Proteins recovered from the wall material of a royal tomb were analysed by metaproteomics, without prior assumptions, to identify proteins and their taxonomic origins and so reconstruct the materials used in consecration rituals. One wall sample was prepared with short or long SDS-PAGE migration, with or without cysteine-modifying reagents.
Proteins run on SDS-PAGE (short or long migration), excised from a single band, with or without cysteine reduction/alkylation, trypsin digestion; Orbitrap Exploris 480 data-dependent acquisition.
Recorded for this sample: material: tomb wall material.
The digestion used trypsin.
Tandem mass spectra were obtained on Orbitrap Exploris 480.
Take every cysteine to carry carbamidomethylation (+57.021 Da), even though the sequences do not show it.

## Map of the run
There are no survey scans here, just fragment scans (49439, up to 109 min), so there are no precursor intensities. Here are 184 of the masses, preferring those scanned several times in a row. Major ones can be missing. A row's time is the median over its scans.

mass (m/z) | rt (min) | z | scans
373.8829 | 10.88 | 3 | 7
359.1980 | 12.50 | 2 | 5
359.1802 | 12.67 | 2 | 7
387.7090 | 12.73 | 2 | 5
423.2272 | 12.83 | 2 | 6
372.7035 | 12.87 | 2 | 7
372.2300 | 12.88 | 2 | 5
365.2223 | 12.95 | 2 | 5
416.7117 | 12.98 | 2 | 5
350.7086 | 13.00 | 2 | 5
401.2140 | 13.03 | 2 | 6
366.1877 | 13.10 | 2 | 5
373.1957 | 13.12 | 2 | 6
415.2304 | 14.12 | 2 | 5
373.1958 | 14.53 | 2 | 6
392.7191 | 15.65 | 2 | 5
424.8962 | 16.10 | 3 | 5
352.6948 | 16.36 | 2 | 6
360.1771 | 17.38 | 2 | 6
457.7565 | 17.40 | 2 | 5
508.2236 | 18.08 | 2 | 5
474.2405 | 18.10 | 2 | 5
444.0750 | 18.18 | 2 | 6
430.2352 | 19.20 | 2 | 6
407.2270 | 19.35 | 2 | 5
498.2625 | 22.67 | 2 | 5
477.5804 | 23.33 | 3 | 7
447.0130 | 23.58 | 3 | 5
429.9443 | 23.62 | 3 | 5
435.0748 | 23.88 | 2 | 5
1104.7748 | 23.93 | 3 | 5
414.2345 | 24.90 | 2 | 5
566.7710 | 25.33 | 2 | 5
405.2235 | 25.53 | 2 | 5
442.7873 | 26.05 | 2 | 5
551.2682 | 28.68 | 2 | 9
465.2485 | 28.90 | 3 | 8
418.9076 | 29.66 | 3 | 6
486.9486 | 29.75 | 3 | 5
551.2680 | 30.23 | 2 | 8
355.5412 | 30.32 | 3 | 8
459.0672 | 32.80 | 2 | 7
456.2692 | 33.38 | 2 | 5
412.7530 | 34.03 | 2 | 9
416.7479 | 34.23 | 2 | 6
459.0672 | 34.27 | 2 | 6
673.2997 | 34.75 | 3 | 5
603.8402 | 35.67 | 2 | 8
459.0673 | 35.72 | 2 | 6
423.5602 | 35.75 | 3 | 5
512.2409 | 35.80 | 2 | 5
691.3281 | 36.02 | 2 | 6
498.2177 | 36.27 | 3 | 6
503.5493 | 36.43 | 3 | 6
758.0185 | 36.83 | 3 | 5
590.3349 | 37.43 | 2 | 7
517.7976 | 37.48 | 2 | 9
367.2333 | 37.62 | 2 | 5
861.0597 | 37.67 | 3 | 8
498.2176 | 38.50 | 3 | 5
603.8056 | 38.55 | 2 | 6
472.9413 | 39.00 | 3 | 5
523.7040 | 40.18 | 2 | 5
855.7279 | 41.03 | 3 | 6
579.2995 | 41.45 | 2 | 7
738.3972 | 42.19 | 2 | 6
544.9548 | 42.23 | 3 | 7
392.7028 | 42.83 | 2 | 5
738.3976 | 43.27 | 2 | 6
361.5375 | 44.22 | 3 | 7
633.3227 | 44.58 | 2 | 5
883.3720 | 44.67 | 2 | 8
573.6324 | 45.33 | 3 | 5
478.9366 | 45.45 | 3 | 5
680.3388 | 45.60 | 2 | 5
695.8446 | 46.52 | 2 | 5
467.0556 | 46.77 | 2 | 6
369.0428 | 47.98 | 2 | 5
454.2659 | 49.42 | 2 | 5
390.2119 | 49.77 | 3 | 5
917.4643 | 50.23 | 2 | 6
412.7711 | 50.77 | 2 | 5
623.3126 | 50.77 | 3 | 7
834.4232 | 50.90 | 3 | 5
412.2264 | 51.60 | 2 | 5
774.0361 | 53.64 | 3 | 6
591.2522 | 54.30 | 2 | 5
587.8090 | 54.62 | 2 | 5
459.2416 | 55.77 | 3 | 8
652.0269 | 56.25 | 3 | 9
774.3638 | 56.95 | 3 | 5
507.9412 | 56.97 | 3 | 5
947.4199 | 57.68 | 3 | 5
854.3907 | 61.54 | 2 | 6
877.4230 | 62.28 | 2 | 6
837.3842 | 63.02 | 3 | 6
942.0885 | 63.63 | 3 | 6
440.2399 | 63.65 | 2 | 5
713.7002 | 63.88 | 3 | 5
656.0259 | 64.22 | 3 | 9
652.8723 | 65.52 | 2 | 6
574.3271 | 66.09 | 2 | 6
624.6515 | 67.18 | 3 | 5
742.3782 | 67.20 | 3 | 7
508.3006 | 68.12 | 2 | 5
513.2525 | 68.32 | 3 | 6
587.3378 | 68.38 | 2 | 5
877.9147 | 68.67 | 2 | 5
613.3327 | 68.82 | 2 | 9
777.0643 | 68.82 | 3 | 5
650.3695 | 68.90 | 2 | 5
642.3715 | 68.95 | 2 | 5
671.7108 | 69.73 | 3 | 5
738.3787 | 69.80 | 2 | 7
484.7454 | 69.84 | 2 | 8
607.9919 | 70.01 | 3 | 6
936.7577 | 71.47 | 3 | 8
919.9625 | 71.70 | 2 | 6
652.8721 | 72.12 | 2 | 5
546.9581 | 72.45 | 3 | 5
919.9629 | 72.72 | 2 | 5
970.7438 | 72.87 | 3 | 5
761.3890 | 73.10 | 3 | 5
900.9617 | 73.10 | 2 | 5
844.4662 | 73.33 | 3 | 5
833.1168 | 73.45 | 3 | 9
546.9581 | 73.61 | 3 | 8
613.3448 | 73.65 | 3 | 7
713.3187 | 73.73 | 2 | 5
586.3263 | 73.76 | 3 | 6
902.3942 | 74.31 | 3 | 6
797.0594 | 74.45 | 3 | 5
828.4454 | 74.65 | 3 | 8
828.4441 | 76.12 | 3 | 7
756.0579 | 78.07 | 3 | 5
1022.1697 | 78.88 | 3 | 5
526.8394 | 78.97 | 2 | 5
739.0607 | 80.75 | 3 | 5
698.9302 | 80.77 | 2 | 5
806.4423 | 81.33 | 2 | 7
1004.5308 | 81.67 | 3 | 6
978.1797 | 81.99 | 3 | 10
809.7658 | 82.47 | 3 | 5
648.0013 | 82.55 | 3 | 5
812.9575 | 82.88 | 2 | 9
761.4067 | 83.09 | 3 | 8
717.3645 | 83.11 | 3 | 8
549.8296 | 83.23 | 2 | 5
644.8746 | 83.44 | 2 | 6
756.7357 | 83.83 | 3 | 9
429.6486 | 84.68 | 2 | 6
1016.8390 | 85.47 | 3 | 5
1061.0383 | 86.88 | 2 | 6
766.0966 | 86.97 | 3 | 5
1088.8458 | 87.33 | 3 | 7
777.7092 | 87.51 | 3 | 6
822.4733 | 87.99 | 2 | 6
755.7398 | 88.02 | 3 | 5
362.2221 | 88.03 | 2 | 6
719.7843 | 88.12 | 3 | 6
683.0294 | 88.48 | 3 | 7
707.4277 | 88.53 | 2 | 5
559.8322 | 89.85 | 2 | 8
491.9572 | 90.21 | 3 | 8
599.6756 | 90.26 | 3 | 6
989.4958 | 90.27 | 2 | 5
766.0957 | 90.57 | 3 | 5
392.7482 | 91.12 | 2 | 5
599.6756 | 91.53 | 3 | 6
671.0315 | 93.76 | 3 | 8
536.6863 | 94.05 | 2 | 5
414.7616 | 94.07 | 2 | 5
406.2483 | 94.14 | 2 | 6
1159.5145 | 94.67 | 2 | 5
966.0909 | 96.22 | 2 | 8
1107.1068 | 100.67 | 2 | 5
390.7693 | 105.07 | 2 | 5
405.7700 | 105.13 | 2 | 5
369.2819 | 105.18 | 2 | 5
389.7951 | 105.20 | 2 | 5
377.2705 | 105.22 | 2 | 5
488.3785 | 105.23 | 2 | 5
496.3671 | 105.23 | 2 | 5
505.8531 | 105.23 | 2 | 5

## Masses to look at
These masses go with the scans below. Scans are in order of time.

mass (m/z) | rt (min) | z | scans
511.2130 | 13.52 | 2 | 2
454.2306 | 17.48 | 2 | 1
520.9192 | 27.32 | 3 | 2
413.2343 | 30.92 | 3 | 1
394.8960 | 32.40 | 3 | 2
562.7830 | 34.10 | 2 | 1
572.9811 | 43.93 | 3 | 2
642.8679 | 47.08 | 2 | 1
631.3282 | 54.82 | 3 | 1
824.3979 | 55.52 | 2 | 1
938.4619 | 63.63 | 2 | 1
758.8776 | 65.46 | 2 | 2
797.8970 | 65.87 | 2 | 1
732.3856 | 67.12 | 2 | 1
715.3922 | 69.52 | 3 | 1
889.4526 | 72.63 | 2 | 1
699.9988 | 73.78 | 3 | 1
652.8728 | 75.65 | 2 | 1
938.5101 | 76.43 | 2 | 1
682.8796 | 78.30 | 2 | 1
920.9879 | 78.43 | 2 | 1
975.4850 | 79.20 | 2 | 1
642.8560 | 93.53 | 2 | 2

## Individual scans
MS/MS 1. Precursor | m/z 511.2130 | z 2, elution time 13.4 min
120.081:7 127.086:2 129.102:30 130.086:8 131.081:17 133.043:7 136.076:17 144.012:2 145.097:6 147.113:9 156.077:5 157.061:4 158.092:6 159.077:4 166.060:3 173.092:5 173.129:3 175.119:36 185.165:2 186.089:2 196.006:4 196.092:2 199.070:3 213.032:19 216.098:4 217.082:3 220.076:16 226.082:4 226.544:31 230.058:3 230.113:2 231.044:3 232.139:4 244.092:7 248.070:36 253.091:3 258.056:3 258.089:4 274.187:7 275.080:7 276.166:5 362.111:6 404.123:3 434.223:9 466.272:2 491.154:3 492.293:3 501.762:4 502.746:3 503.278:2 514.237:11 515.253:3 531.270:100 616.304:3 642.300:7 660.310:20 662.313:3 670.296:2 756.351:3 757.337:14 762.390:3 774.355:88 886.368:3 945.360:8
Candidate sequences:
1) SCNEPCVR (confidence 99%)
Peak assignments: 531.270 = y4; 774.355 = y6; 248.070 = b2; 175.119 = y1; 660.310 = y5; 220.076 = a2; 642.300 = y5-H2O; 244.092 = NE internal; 133.043 = imm(C(cam)); 275.080 = CN internal; 274.187 = y2; 158.092 = y1-NH3; 362.111 = b3; 216.098 = NE-CO internal; 226.082 = NE-H2O internal; 258.089 = PC internal; 756.351 = y6-H2O; 230.058 = b2-H2O; 491.154 = b4; 404.123 = CNE internal

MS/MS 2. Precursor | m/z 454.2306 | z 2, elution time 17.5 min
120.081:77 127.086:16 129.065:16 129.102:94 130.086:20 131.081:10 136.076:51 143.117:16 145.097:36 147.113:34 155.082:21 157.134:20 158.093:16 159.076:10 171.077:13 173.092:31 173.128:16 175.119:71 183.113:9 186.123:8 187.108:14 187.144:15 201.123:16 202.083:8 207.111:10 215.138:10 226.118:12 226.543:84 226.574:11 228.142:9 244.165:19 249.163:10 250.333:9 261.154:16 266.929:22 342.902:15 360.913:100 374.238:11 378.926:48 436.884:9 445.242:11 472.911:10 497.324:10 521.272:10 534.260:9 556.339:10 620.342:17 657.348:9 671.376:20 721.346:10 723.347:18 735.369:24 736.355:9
Candidate sequences:
1) ATDVM[Oxidation]IGGK (confidence 99%)
Peak assignments: 129.102 = y1-H2O; 145.097 = a2; 147.113 = y1; 173.092 = b2; 735.369 = y7; 155.082 = b2-H2O; 130.086 = y1-NH3; 620.342 = y6; 261.154 = y3; 187.108 = y2-NH3; 374.238 = y4; 521.272 = y5; 186.123 = y2-H2O

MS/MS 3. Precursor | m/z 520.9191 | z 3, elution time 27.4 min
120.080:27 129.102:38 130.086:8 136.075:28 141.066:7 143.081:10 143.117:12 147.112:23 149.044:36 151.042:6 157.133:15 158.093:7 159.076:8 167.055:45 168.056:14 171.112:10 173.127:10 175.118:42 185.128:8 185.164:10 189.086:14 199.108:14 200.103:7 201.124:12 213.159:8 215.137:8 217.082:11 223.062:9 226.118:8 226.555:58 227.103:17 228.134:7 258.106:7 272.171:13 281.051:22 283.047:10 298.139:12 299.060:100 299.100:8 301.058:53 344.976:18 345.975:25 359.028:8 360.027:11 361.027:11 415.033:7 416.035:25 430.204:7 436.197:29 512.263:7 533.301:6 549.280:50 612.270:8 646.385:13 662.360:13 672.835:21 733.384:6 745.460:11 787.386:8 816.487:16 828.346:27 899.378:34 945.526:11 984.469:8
Candidate sequences:
1) SEGRPGEDAILTCR (confidence 99%)
Peak assignments: 549.280 = y4; 175.118 = y1; 899.378 = b9; 436.197 = y3; 828.346 = b8; 672.835 = y12++; 189.086 = a2; 662.360 = y5; 217.082 = b2; 158.093 = y1-NH3; 430.204 = b4

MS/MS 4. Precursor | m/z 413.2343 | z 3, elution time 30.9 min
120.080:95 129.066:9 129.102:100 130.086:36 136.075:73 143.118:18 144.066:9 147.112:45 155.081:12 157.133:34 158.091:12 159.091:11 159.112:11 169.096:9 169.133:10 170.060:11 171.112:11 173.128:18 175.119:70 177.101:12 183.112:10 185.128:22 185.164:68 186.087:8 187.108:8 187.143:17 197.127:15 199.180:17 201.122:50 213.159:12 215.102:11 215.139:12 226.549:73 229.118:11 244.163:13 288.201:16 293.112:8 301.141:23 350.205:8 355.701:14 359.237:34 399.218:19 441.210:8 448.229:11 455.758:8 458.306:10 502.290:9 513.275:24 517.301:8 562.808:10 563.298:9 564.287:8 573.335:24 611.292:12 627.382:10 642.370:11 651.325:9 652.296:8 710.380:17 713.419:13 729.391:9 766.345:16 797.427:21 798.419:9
Candidate sequences:
1) LVDLSHAQNIK (confidence 99%)
Peak assignments: 129.102 = y1-H2O; 185.164 = a2; 147.112 = y1; 130.086 = y1-NH3; 513.275 = y9++; 573.335 = y5; 797.427 = y7; 399.218 = y7++; 355.701 = y6++; 213.159 = b2; 562.808 = y10++; 502.290 = y4; 455.758 = y8++

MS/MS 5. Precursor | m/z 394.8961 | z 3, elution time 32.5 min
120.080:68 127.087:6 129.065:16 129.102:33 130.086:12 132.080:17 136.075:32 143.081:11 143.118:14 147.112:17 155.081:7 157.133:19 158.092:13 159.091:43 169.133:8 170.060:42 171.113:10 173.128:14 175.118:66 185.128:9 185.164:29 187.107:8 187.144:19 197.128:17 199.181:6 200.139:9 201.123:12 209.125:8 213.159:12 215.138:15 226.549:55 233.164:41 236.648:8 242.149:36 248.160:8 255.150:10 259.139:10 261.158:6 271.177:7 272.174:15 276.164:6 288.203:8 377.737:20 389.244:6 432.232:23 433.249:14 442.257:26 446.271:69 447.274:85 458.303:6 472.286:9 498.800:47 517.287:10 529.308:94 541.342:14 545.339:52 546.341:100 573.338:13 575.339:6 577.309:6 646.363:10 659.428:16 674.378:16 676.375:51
Candidate sequences:
1) WLEGRPVVAR (confidence 60%)
2) WIEGRPVVAR (confidence 20%)
Mass alone cannot separate the I and L versions.
Peak assignments (top candidate): 175.118 = y1; 498.800 = y9++; 159.091 = imm(W); 442.257 = y8++; 377.737 = y7++; 272.174 = a2; 433.249 = y8-H2O++; 541.342 = y5; 158.092 = y1-NH3; 271.177 = y5++

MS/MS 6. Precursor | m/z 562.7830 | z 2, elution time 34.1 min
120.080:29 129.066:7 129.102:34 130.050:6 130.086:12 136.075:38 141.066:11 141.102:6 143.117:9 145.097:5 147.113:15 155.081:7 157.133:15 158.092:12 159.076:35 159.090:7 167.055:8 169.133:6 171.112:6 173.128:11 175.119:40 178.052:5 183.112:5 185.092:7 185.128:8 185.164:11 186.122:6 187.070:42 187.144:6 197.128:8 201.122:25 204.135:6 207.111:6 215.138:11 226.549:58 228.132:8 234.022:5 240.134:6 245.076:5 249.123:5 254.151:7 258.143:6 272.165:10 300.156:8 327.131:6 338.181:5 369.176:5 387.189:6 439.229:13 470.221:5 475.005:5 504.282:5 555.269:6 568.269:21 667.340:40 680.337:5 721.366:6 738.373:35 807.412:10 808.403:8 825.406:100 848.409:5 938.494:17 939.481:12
Candidate sequences:
1) GEISAVETYR (confidence 99%)
Peak assignments: 825.406 = y7; 187.070 = b2; 667.340 = y5; 175.119 = y1; 136.075 = imm(Y); 738.373 = y6; 159.076 = a2; 201.122 = IS internal; 568.269 = y4; 938.494 = y8; 439.229 = y3; 158.092 = y1-NH3; 173.128 = IS-CO internal; 272.165 = a3; 807.412 = y7-H2O; 143.117 = AV-CO internal; 300.156 = b3; 171.112 = AV internal; 387.189 = b4; 240.134 = SAV-H2O internal; 258.143 = SAV internal; 183.112 = IS-H2O internal; 338.181 = y2; 369.176 = b4-H2O

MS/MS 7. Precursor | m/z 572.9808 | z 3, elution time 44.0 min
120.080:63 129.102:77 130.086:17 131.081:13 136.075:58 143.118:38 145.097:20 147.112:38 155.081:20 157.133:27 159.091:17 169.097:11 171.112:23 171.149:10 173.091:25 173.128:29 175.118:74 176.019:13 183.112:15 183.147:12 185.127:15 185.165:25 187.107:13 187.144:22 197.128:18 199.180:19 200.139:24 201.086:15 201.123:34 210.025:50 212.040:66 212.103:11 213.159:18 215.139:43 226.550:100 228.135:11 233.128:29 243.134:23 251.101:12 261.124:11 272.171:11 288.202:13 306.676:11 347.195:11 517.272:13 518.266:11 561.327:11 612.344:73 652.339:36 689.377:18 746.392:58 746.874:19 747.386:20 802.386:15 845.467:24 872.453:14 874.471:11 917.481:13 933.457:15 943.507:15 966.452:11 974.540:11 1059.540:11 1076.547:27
Candidate sequences:
1) VRDLQPYVGQTLEAK (confidence 99%)
Peak assignments: 129.102 = y1-H2O; 612.344 = b5; 120.080 = b2-NH3++; 136.075 = imm(Y); 746.392 = y7; 147.112 = y1; 201.123 = y2-NH3; 845.467 = y8; 200.139 = y2-H2O; 689.377 = y6; 130.086 = y1-NH3; 872.453 = b7; 561.327 = y5; 306.676 = b5++; 347.195 = y3

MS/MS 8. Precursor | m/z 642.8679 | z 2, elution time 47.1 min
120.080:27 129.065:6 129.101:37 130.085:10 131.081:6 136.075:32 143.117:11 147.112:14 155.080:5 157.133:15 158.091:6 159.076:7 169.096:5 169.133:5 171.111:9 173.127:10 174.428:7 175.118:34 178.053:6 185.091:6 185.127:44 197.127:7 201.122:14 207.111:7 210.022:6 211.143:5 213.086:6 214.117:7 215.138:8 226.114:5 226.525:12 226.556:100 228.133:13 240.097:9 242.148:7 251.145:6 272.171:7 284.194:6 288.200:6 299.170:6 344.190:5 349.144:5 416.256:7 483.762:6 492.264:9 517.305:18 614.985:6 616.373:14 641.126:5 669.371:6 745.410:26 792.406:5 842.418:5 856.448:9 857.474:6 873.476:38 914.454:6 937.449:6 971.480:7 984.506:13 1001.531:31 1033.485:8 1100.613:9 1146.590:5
Candidate sequences:
1) LAVQQEVTQLR (confidence 99%)
Peak assignments: 185.127 = b2; 873.476 = y7; 175.118 = y1; 1001.531 = y8; 745.410 = y6; 517.305 = y4; 157.133 = a2; 616.373 = y5; 984.506 = y8-NH3; 1100.613 = y9; 856.448 = y7-NH3; 492.264 = y8-H2O++; 416.256 = y3; 158.091 = y1-NH3; 288.200 = y2; 284.194 = b3; 299.170 = AVQ internal

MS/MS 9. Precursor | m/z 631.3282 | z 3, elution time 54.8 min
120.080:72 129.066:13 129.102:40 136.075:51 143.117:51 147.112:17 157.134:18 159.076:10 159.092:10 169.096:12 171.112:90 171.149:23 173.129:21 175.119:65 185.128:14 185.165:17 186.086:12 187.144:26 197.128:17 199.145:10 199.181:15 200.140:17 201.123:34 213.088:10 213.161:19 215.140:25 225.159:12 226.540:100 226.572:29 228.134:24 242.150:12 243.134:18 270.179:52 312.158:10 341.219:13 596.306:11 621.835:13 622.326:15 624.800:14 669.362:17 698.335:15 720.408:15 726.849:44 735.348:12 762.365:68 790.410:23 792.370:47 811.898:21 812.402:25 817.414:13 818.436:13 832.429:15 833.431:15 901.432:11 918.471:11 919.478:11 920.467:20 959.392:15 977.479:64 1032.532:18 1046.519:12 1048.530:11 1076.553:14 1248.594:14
Candidate sequences:
1) VAVVAGYGDVGKGCAQ[Deamidated]ALR (confidence 75%)
Peak assignments: 171.112 = b2; 762.365 = y15++; 175.119 = y1; 270.179 = b3; 143.117 = a2; 136.075 = imm(Y); 726.849 = y14++; 812.402 = y16++ isotope; 228.134 = VAG internal; 811.898 = y16++; 698.335 = y13++; 341.219 = AVVA internal

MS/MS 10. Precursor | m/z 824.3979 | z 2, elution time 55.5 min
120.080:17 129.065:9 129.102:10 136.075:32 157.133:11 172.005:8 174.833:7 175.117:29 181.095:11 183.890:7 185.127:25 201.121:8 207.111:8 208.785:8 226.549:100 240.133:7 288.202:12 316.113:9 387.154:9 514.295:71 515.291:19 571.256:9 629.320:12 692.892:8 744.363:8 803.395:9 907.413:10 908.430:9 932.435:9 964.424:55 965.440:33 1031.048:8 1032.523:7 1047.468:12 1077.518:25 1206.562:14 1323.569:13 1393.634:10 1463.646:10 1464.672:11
Candidate sequences:
1) IAAGEELGYDDPEIR (confidence 99%)
Peak assignments: 514.295 = y4; 964.424 = y8; 136.075 = imm(Y); 175.117 = y1; 1077.518 = y9; 185.127 = b2; 1206.562 = y10; 288.202 = y2; 629.320 = y5; 157.133 = a2; 1463.646 = y13; 907.413 = y7; 129.065 = AG internal; 316.113 = GEE internal; 744.363 = y6

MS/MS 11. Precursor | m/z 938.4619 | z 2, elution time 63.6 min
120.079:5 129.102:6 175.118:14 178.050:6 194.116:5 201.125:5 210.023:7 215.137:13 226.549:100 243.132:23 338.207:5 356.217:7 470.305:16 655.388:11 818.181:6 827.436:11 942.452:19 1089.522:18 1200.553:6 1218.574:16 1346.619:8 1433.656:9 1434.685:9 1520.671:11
Candidate sequences: no reliable match

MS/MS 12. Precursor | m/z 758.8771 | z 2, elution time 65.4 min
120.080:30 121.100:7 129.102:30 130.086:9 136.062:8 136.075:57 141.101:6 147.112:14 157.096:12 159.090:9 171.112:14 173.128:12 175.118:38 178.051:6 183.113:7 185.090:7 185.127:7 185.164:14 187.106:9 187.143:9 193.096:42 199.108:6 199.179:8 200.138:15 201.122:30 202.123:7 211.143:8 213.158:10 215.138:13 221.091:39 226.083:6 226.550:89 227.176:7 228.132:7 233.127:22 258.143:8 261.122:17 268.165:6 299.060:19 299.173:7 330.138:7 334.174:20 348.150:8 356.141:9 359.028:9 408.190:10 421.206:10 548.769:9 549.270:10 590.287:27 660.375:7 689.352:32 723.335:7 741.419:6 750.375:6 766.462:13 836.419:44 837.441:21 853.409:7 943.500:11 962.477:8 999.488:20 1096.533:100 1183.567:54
Candidate sequences:
1) AVYSCIYEDLKR (confidence 50%)
Peak assignments: 1096.533 = y8; 136.075 = imm(Y); 1183.567 = y9; 175.118 = y1; 334.174 = b3; 171.112 = b2; 549.270 = y8++ isotope; 421.206 = b4; 548.769 = y8++

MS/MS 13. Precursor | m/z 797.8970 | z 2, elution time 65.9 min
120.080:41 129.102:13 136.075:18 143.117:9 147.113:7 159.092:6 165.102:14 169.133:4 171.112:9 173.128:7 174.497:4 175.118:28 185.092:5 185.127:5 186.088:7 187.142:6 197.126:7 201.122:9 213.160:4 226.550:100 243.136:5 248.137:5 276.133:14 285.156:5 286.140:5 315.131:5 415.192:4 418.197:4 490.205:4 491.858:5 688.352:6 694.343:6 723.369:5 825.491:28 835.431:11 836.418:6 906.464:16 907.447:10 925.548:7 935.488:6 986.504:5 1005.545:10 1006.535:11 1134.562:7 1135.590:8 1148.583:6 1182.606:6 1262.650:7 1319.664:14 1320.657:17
Candidate sequences:
1) FQGQEVAFVVAEDR (confidence 99%)
Peak assignments: 120.080 = imm(F); 175.118 = y1; 1320.657 = y12 isotope; 906.464 = y8; 276.133 = b2; 1319.664 = y12; 835.431 = y7; 1005.545 = y9; 907.447 = b8; 1134.562 = y10; 1262.650 = y11; 688.352 = y6; 315.131 = GQE internal; 248.137 = a2

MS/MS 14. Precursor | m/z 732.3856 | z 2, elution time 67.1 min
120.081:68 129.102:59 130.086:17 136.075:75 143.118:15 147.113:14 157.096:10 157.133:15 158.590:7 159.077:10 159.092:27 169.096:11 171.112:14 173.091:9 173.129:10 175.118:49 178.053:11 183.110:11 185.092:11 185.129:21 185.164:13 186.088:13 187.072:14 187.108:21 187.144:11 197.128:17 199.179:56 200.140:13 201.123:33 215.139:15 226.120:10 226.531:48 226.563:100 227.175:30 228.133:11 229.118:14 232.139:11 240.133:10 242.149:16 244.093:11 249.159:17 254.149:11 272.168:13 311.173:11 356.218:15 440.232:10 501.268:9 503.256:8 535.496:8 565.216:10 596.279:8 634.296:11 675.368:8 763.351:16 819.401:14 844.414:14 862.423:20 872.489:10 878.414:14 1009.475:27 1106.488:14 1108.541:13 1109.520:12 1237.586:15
Candidate sequences:
1) LIEVFVEGTEAEK (confidence 99%)
Peak assignments: 120.081 = imm(F); 129.102 = y1-H2O; 199.179 = a2; 227.175 = b2; 1009.475 = y9; 862.423 = y8; 130.086 = y1-NH3; 763.351 = y7; 356.218 = b3; 1237.586 = y11; 844.414 = y8-H2O; 147.113 = y1; 1108.541 = y10; 634.296 = y6

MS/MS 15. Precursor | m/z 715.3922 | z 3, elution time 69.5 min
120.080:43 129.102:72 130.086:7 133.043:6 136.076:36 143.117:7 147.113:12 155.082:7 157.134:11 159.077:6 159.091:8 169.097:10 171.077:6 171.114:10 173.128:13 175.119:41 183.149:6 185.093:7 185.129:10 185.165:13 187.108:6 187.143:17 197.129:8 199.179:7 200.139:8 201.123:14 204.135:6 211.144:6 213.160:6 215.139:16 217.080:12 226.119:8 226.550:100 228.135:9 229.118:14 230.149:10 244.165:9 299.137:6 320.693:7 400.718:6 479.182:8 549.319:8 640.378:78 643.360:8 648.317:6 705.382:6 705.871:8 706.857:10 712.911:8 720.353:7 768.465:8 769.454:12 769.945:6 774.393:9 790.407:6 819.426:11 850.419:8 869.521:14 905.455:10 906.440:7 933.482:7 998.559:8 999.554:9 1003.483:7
Candidate sequences:
1) TDFDKLVIDVETKPSIAPR (confidence 99%)
Peak assignments: 640.378 = y6; 120.080 = imm(F); 175.119 = y1; 869.521 = y8; 217.080 = b2; 769.454 = y14++; 819.426 = b7; 999.554 = y9 isotope; 998.559 = y9; 479.182 = b4; 712.911 = y13++; 549.319 = y10++; 768.465 = y7; 720.353 = b6; 320.693 = y6++

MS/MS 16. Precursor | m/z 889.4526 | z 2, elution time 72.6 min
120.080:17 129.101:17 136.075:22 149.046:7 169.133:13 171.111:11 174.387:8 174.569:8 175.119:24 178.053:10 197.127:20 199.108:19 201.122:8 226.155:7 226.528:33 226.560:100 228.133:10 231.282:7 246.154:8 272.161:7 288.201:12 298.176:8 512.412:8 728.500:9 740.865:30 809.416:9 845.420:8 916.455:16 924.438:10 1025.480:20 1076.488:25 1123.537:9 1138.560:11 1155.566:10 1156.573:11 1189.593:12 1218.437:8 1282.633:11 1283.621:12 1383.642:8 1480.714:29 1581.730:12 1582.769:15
Candidate sequences:
1) VPTPTGSLTDLSFEASR (confidence 99%)
Peak assignments: 740.865 = y14++; 1480.714 = y14; 175.119 = y1; 197.127 = b2; 1025.480 = y9; 120.080 = imm(F); 169.133 = a2; 1282.633 = y12; 1138.560 = y10; 924.438 = y8; 809.416 = y7; 298.176 = b3

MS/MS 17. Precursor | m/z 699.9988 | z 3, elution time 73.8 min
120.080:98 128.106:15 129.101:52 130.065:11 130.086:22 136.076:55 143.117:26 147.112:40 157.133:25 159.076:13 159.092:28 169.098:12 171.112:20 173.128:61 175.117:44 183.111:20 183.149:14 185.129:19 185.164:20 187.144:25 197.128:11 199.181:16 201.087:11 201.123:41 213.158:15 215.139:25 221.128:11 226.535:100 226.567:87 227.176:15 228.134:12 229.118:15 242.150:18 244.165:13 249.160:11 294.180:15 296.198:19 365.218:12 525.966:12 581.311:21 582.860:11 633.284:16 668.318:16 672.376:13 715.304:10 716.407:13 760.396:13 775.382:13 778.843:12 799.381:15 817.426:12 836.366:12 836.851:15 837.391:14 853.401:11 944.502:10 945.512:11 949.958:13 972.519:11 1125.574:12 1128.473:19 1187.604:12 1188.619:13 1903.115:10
Candidate sequences:
1) VTLLDGAYHDVDSSEMAFK (confidence 99%)
Peak assignments: 120.080 = imm(F); 173.128 = a2; 136.076 = imm(Y); 129.101 = y1-H2O; 201.123 = b2; 147.112 = y1; 130.086 = y1-NH3; 183.111 = y3++; 296.198 = b3-H2O; 1128.473 = y10; 633.284 = y11++; 799.381 = y7; 294.180 = y2; 365.218 = y3; 836.366 = y15++; 778.843 = y14++

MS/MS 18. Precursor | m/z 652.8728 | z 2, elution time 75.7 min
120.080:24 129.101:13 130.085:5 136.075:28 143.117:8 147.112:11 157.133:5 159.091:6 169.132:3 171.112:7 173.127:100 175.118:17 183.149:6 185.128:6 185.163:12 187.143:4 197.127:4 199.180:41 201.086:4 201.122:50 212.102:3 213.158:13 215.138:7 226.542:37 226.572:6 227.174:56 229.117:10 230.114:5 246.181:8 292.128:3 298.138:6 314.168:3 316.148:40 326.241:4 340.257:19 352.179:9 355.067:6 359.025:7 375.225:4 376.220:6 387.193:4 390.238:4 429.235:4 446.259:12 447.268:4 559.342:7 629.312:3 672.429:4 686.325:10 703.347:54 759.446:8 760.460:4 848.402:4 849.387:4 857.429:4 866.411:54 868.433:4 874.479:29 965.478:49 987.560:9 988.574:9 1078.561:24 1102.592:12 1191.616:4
Candidate sequences:
1) SLDLN[Deamidated]SIIAEVK via the M+2 peak (confidence 90%)
Peak assignments: 173.127 = a2; 201.122 = b2; 316.148 = b3; 874.479 = y8; 129.101 = y1-H2O; 446.259 = y4; 1102.592 = y10; 147.112 = y1; 987.560 = y9; 246.181 = y2; 759.446 = y7; 559.342 = y5; 298.138 = b3-H2O; 130.085 = y1-NH3; 672.429 = y6; 429.235 = b4; 375.225 = y3; 314.168 = IAE internal

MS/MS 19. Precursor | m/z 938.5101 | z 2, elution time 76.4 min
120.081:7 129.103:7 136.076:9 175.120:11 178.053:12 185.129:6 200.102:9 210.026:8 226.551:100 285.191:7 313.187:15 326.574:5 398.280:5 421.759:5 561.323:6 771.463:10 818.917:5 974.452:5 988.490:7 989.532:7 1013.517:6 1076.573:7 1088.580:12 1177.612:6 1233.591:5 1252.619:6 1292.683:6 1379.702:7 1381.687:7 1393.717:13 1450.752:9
Candidate sequences:
1) AGAILATTTSSMPITELAK (confidence 99%)
Peak assignments: 313.187 = b4; 771.463 = y7; 200.102 = b3; 1450.752 = y14; 129.103 = y1-H2O; 1379.702 = y13; 989.532 = y9; 1076.573 = y10; 285.191 = a4; 1177.612 = y11; 561.323 = y5

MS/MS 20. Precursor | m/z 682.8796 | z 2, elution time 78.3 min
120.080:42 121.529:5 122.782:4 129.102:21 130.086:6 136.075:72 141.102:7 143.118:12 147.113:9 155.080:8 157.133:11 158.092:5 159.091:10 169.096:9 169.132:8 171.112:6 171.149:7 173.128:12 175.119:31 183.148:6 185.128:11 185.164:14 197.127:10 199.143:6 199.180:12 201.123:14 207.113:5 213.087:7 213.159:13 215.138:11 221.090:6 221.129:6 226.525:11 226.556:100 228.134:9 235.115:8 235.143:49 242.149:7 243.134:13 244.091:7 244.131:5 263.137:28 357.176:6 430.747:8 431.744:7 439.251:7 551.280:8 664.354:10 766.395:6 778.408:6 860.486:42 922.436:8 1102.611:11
Candidate sequences:
1) YVIEPVLEQFK (confidence 60%)
Peak assignments: 136.075 = imm(Y); 235.143 = a2; 860.486 = y7; 120.080 = imm(F); 263.137 = b2; 129.102 = y1-H2O; 1102.611 = y9; 664.354 = y5; 147.113 = y1; 551.280 = y4; 430.747 = y7++; 439.251 = VIEP internal; 130.086 = y1-NH3

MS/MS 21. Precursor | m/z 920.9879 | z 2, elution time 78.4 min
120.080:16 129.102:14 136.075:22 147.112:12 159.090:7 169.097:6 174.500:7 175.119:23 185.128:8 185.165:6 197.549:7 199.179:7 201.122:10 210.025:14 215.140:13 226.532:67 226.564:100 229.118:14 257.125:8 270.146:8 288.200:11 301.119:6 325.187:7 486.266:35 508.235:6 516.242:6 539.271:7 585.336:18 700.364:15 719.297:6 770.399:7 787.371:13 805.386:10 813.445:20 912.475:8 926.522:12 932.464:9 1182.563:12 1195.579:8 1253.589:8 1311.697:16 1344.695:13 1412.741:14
Candidate sequences:
1) IDLSTEQQIIDVPVDR (confidence 99%)
Peak assignments: 486.266 = y4; 175.119 = y1; 813.445 = y7; 585.336 = y5; 1311.697 = y11; 700.364 = y6; 1412.741 = y12; 229.118 = b2; 787.371 = b7; 926.522 = y8; 201.122 = a2; 912.475 = parent-NH3++

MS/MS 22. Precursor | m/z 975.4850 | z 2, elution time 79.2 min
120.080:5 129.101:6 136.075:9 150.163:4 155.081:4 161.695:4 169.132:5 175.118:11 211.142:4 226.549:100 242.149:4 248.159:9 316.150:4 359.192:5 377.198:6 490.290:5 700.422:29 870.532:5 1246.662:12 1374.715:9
Candidate sequences:
1) LSDEMGAGSMTGLPIIETK (confidence 90%)
Peak assignments: 700.422 = y6; 1246.662 = y12; 248.159 = y2; 1374.715 = y14; 129.101 = y1-H2O; 377.198 = y3; 490.290 = y4; 359.192 = y3-H2O; 870.532 = y8; 316.150 = b3

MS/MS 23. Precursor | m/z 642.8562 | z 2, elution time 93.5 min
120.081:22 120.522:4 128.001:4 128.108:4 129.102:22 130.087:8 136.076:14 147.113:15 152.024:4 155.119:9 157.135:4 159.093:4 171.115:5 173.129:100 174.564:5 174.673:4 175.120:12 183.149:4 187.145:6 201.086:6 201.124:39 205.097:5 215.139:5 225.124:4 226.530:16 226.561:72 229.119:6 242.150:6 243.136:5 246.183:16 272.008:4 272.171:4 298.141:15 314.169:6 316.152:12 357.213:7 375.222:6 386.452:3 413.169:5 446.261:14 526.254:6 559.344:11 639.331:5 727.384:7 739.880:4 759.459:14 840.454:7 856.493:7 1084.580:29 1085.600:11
Candidate sequences:
1) SLDLN[Ammonia-loss]SIIAEVK (confidence 75%)
Peak assignments: 173.129 = a2; 201.124 = b2; 1084.580 = y10; 129.102 = y1-H2O; 246.183 = y2; 147.113 = y1; 298.141 = b3-H2O; 446.261 = y4; 759.459 = y7; 316.152 = b3; 559.344 = y5; 130.087 = y1-NH3; 357.213 = y3-H2O; 856.493 = y8; 375.222 = y3; 201.086 = AE internal; 229.119 = LD internal; 314.169 = IAE internal; 526.254 = b5; 413.169 = DLN[Ammonia-loss]S internal

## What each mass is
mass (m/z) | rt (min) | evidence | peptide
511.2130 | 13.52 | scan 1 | SCNEPCVR
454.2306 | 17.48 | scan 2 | ATDVM[Oxidation]IGGK
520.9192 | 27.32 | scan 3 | SEGRPGEDAILTCR
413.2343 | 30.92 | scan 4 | LVDLSHAQNIK
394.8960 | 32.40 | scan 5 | WLEGRPVVAR (I or L uncertain)
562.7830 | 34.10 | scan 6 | GEISAVETYR
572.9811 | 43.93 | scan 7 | VRDLQPYVGQTLEAK
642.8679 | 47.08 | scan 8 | LAVQQEVTQLR
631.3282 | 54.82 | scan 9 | VAVVAGYGDVGKGCAQ[Deamidated]ALR (uncertain)
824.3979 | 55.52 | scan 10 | IAAGEELGYDDPEIR
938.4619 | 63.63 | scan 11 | no label
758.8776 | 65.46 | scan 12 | AVYSCIYEDLKR (uncertain)
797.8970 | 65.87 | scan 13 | FQGQEVAFVVAEDR
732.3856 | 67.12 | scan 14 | LIEVFVEGTEAEK
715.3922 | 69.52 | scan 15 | TDFDKLVIDVETKPSIAPR
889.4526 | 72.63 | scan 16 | VPTPTGSLTDLSFEASR
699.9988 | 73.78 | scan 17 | VTLLDGAYHDVDSSEMAFK
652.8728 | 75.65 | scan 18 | SLDLN[Deamidated]SIIAEVK via the M+2 peak
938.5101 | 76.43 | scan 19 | AGAILATTTSSMPITELAK
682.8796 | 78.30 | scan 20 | YVIEPVLEQFK (uncertain)
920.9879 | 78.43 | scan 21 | IDLSTEQQIIDVPVDR
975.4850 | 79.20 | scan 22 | LSDEMGAGSMTGLPIIETK
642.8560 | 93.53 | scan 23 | SLDLN[Ammonia-loss]SIIAEVK (uncertain)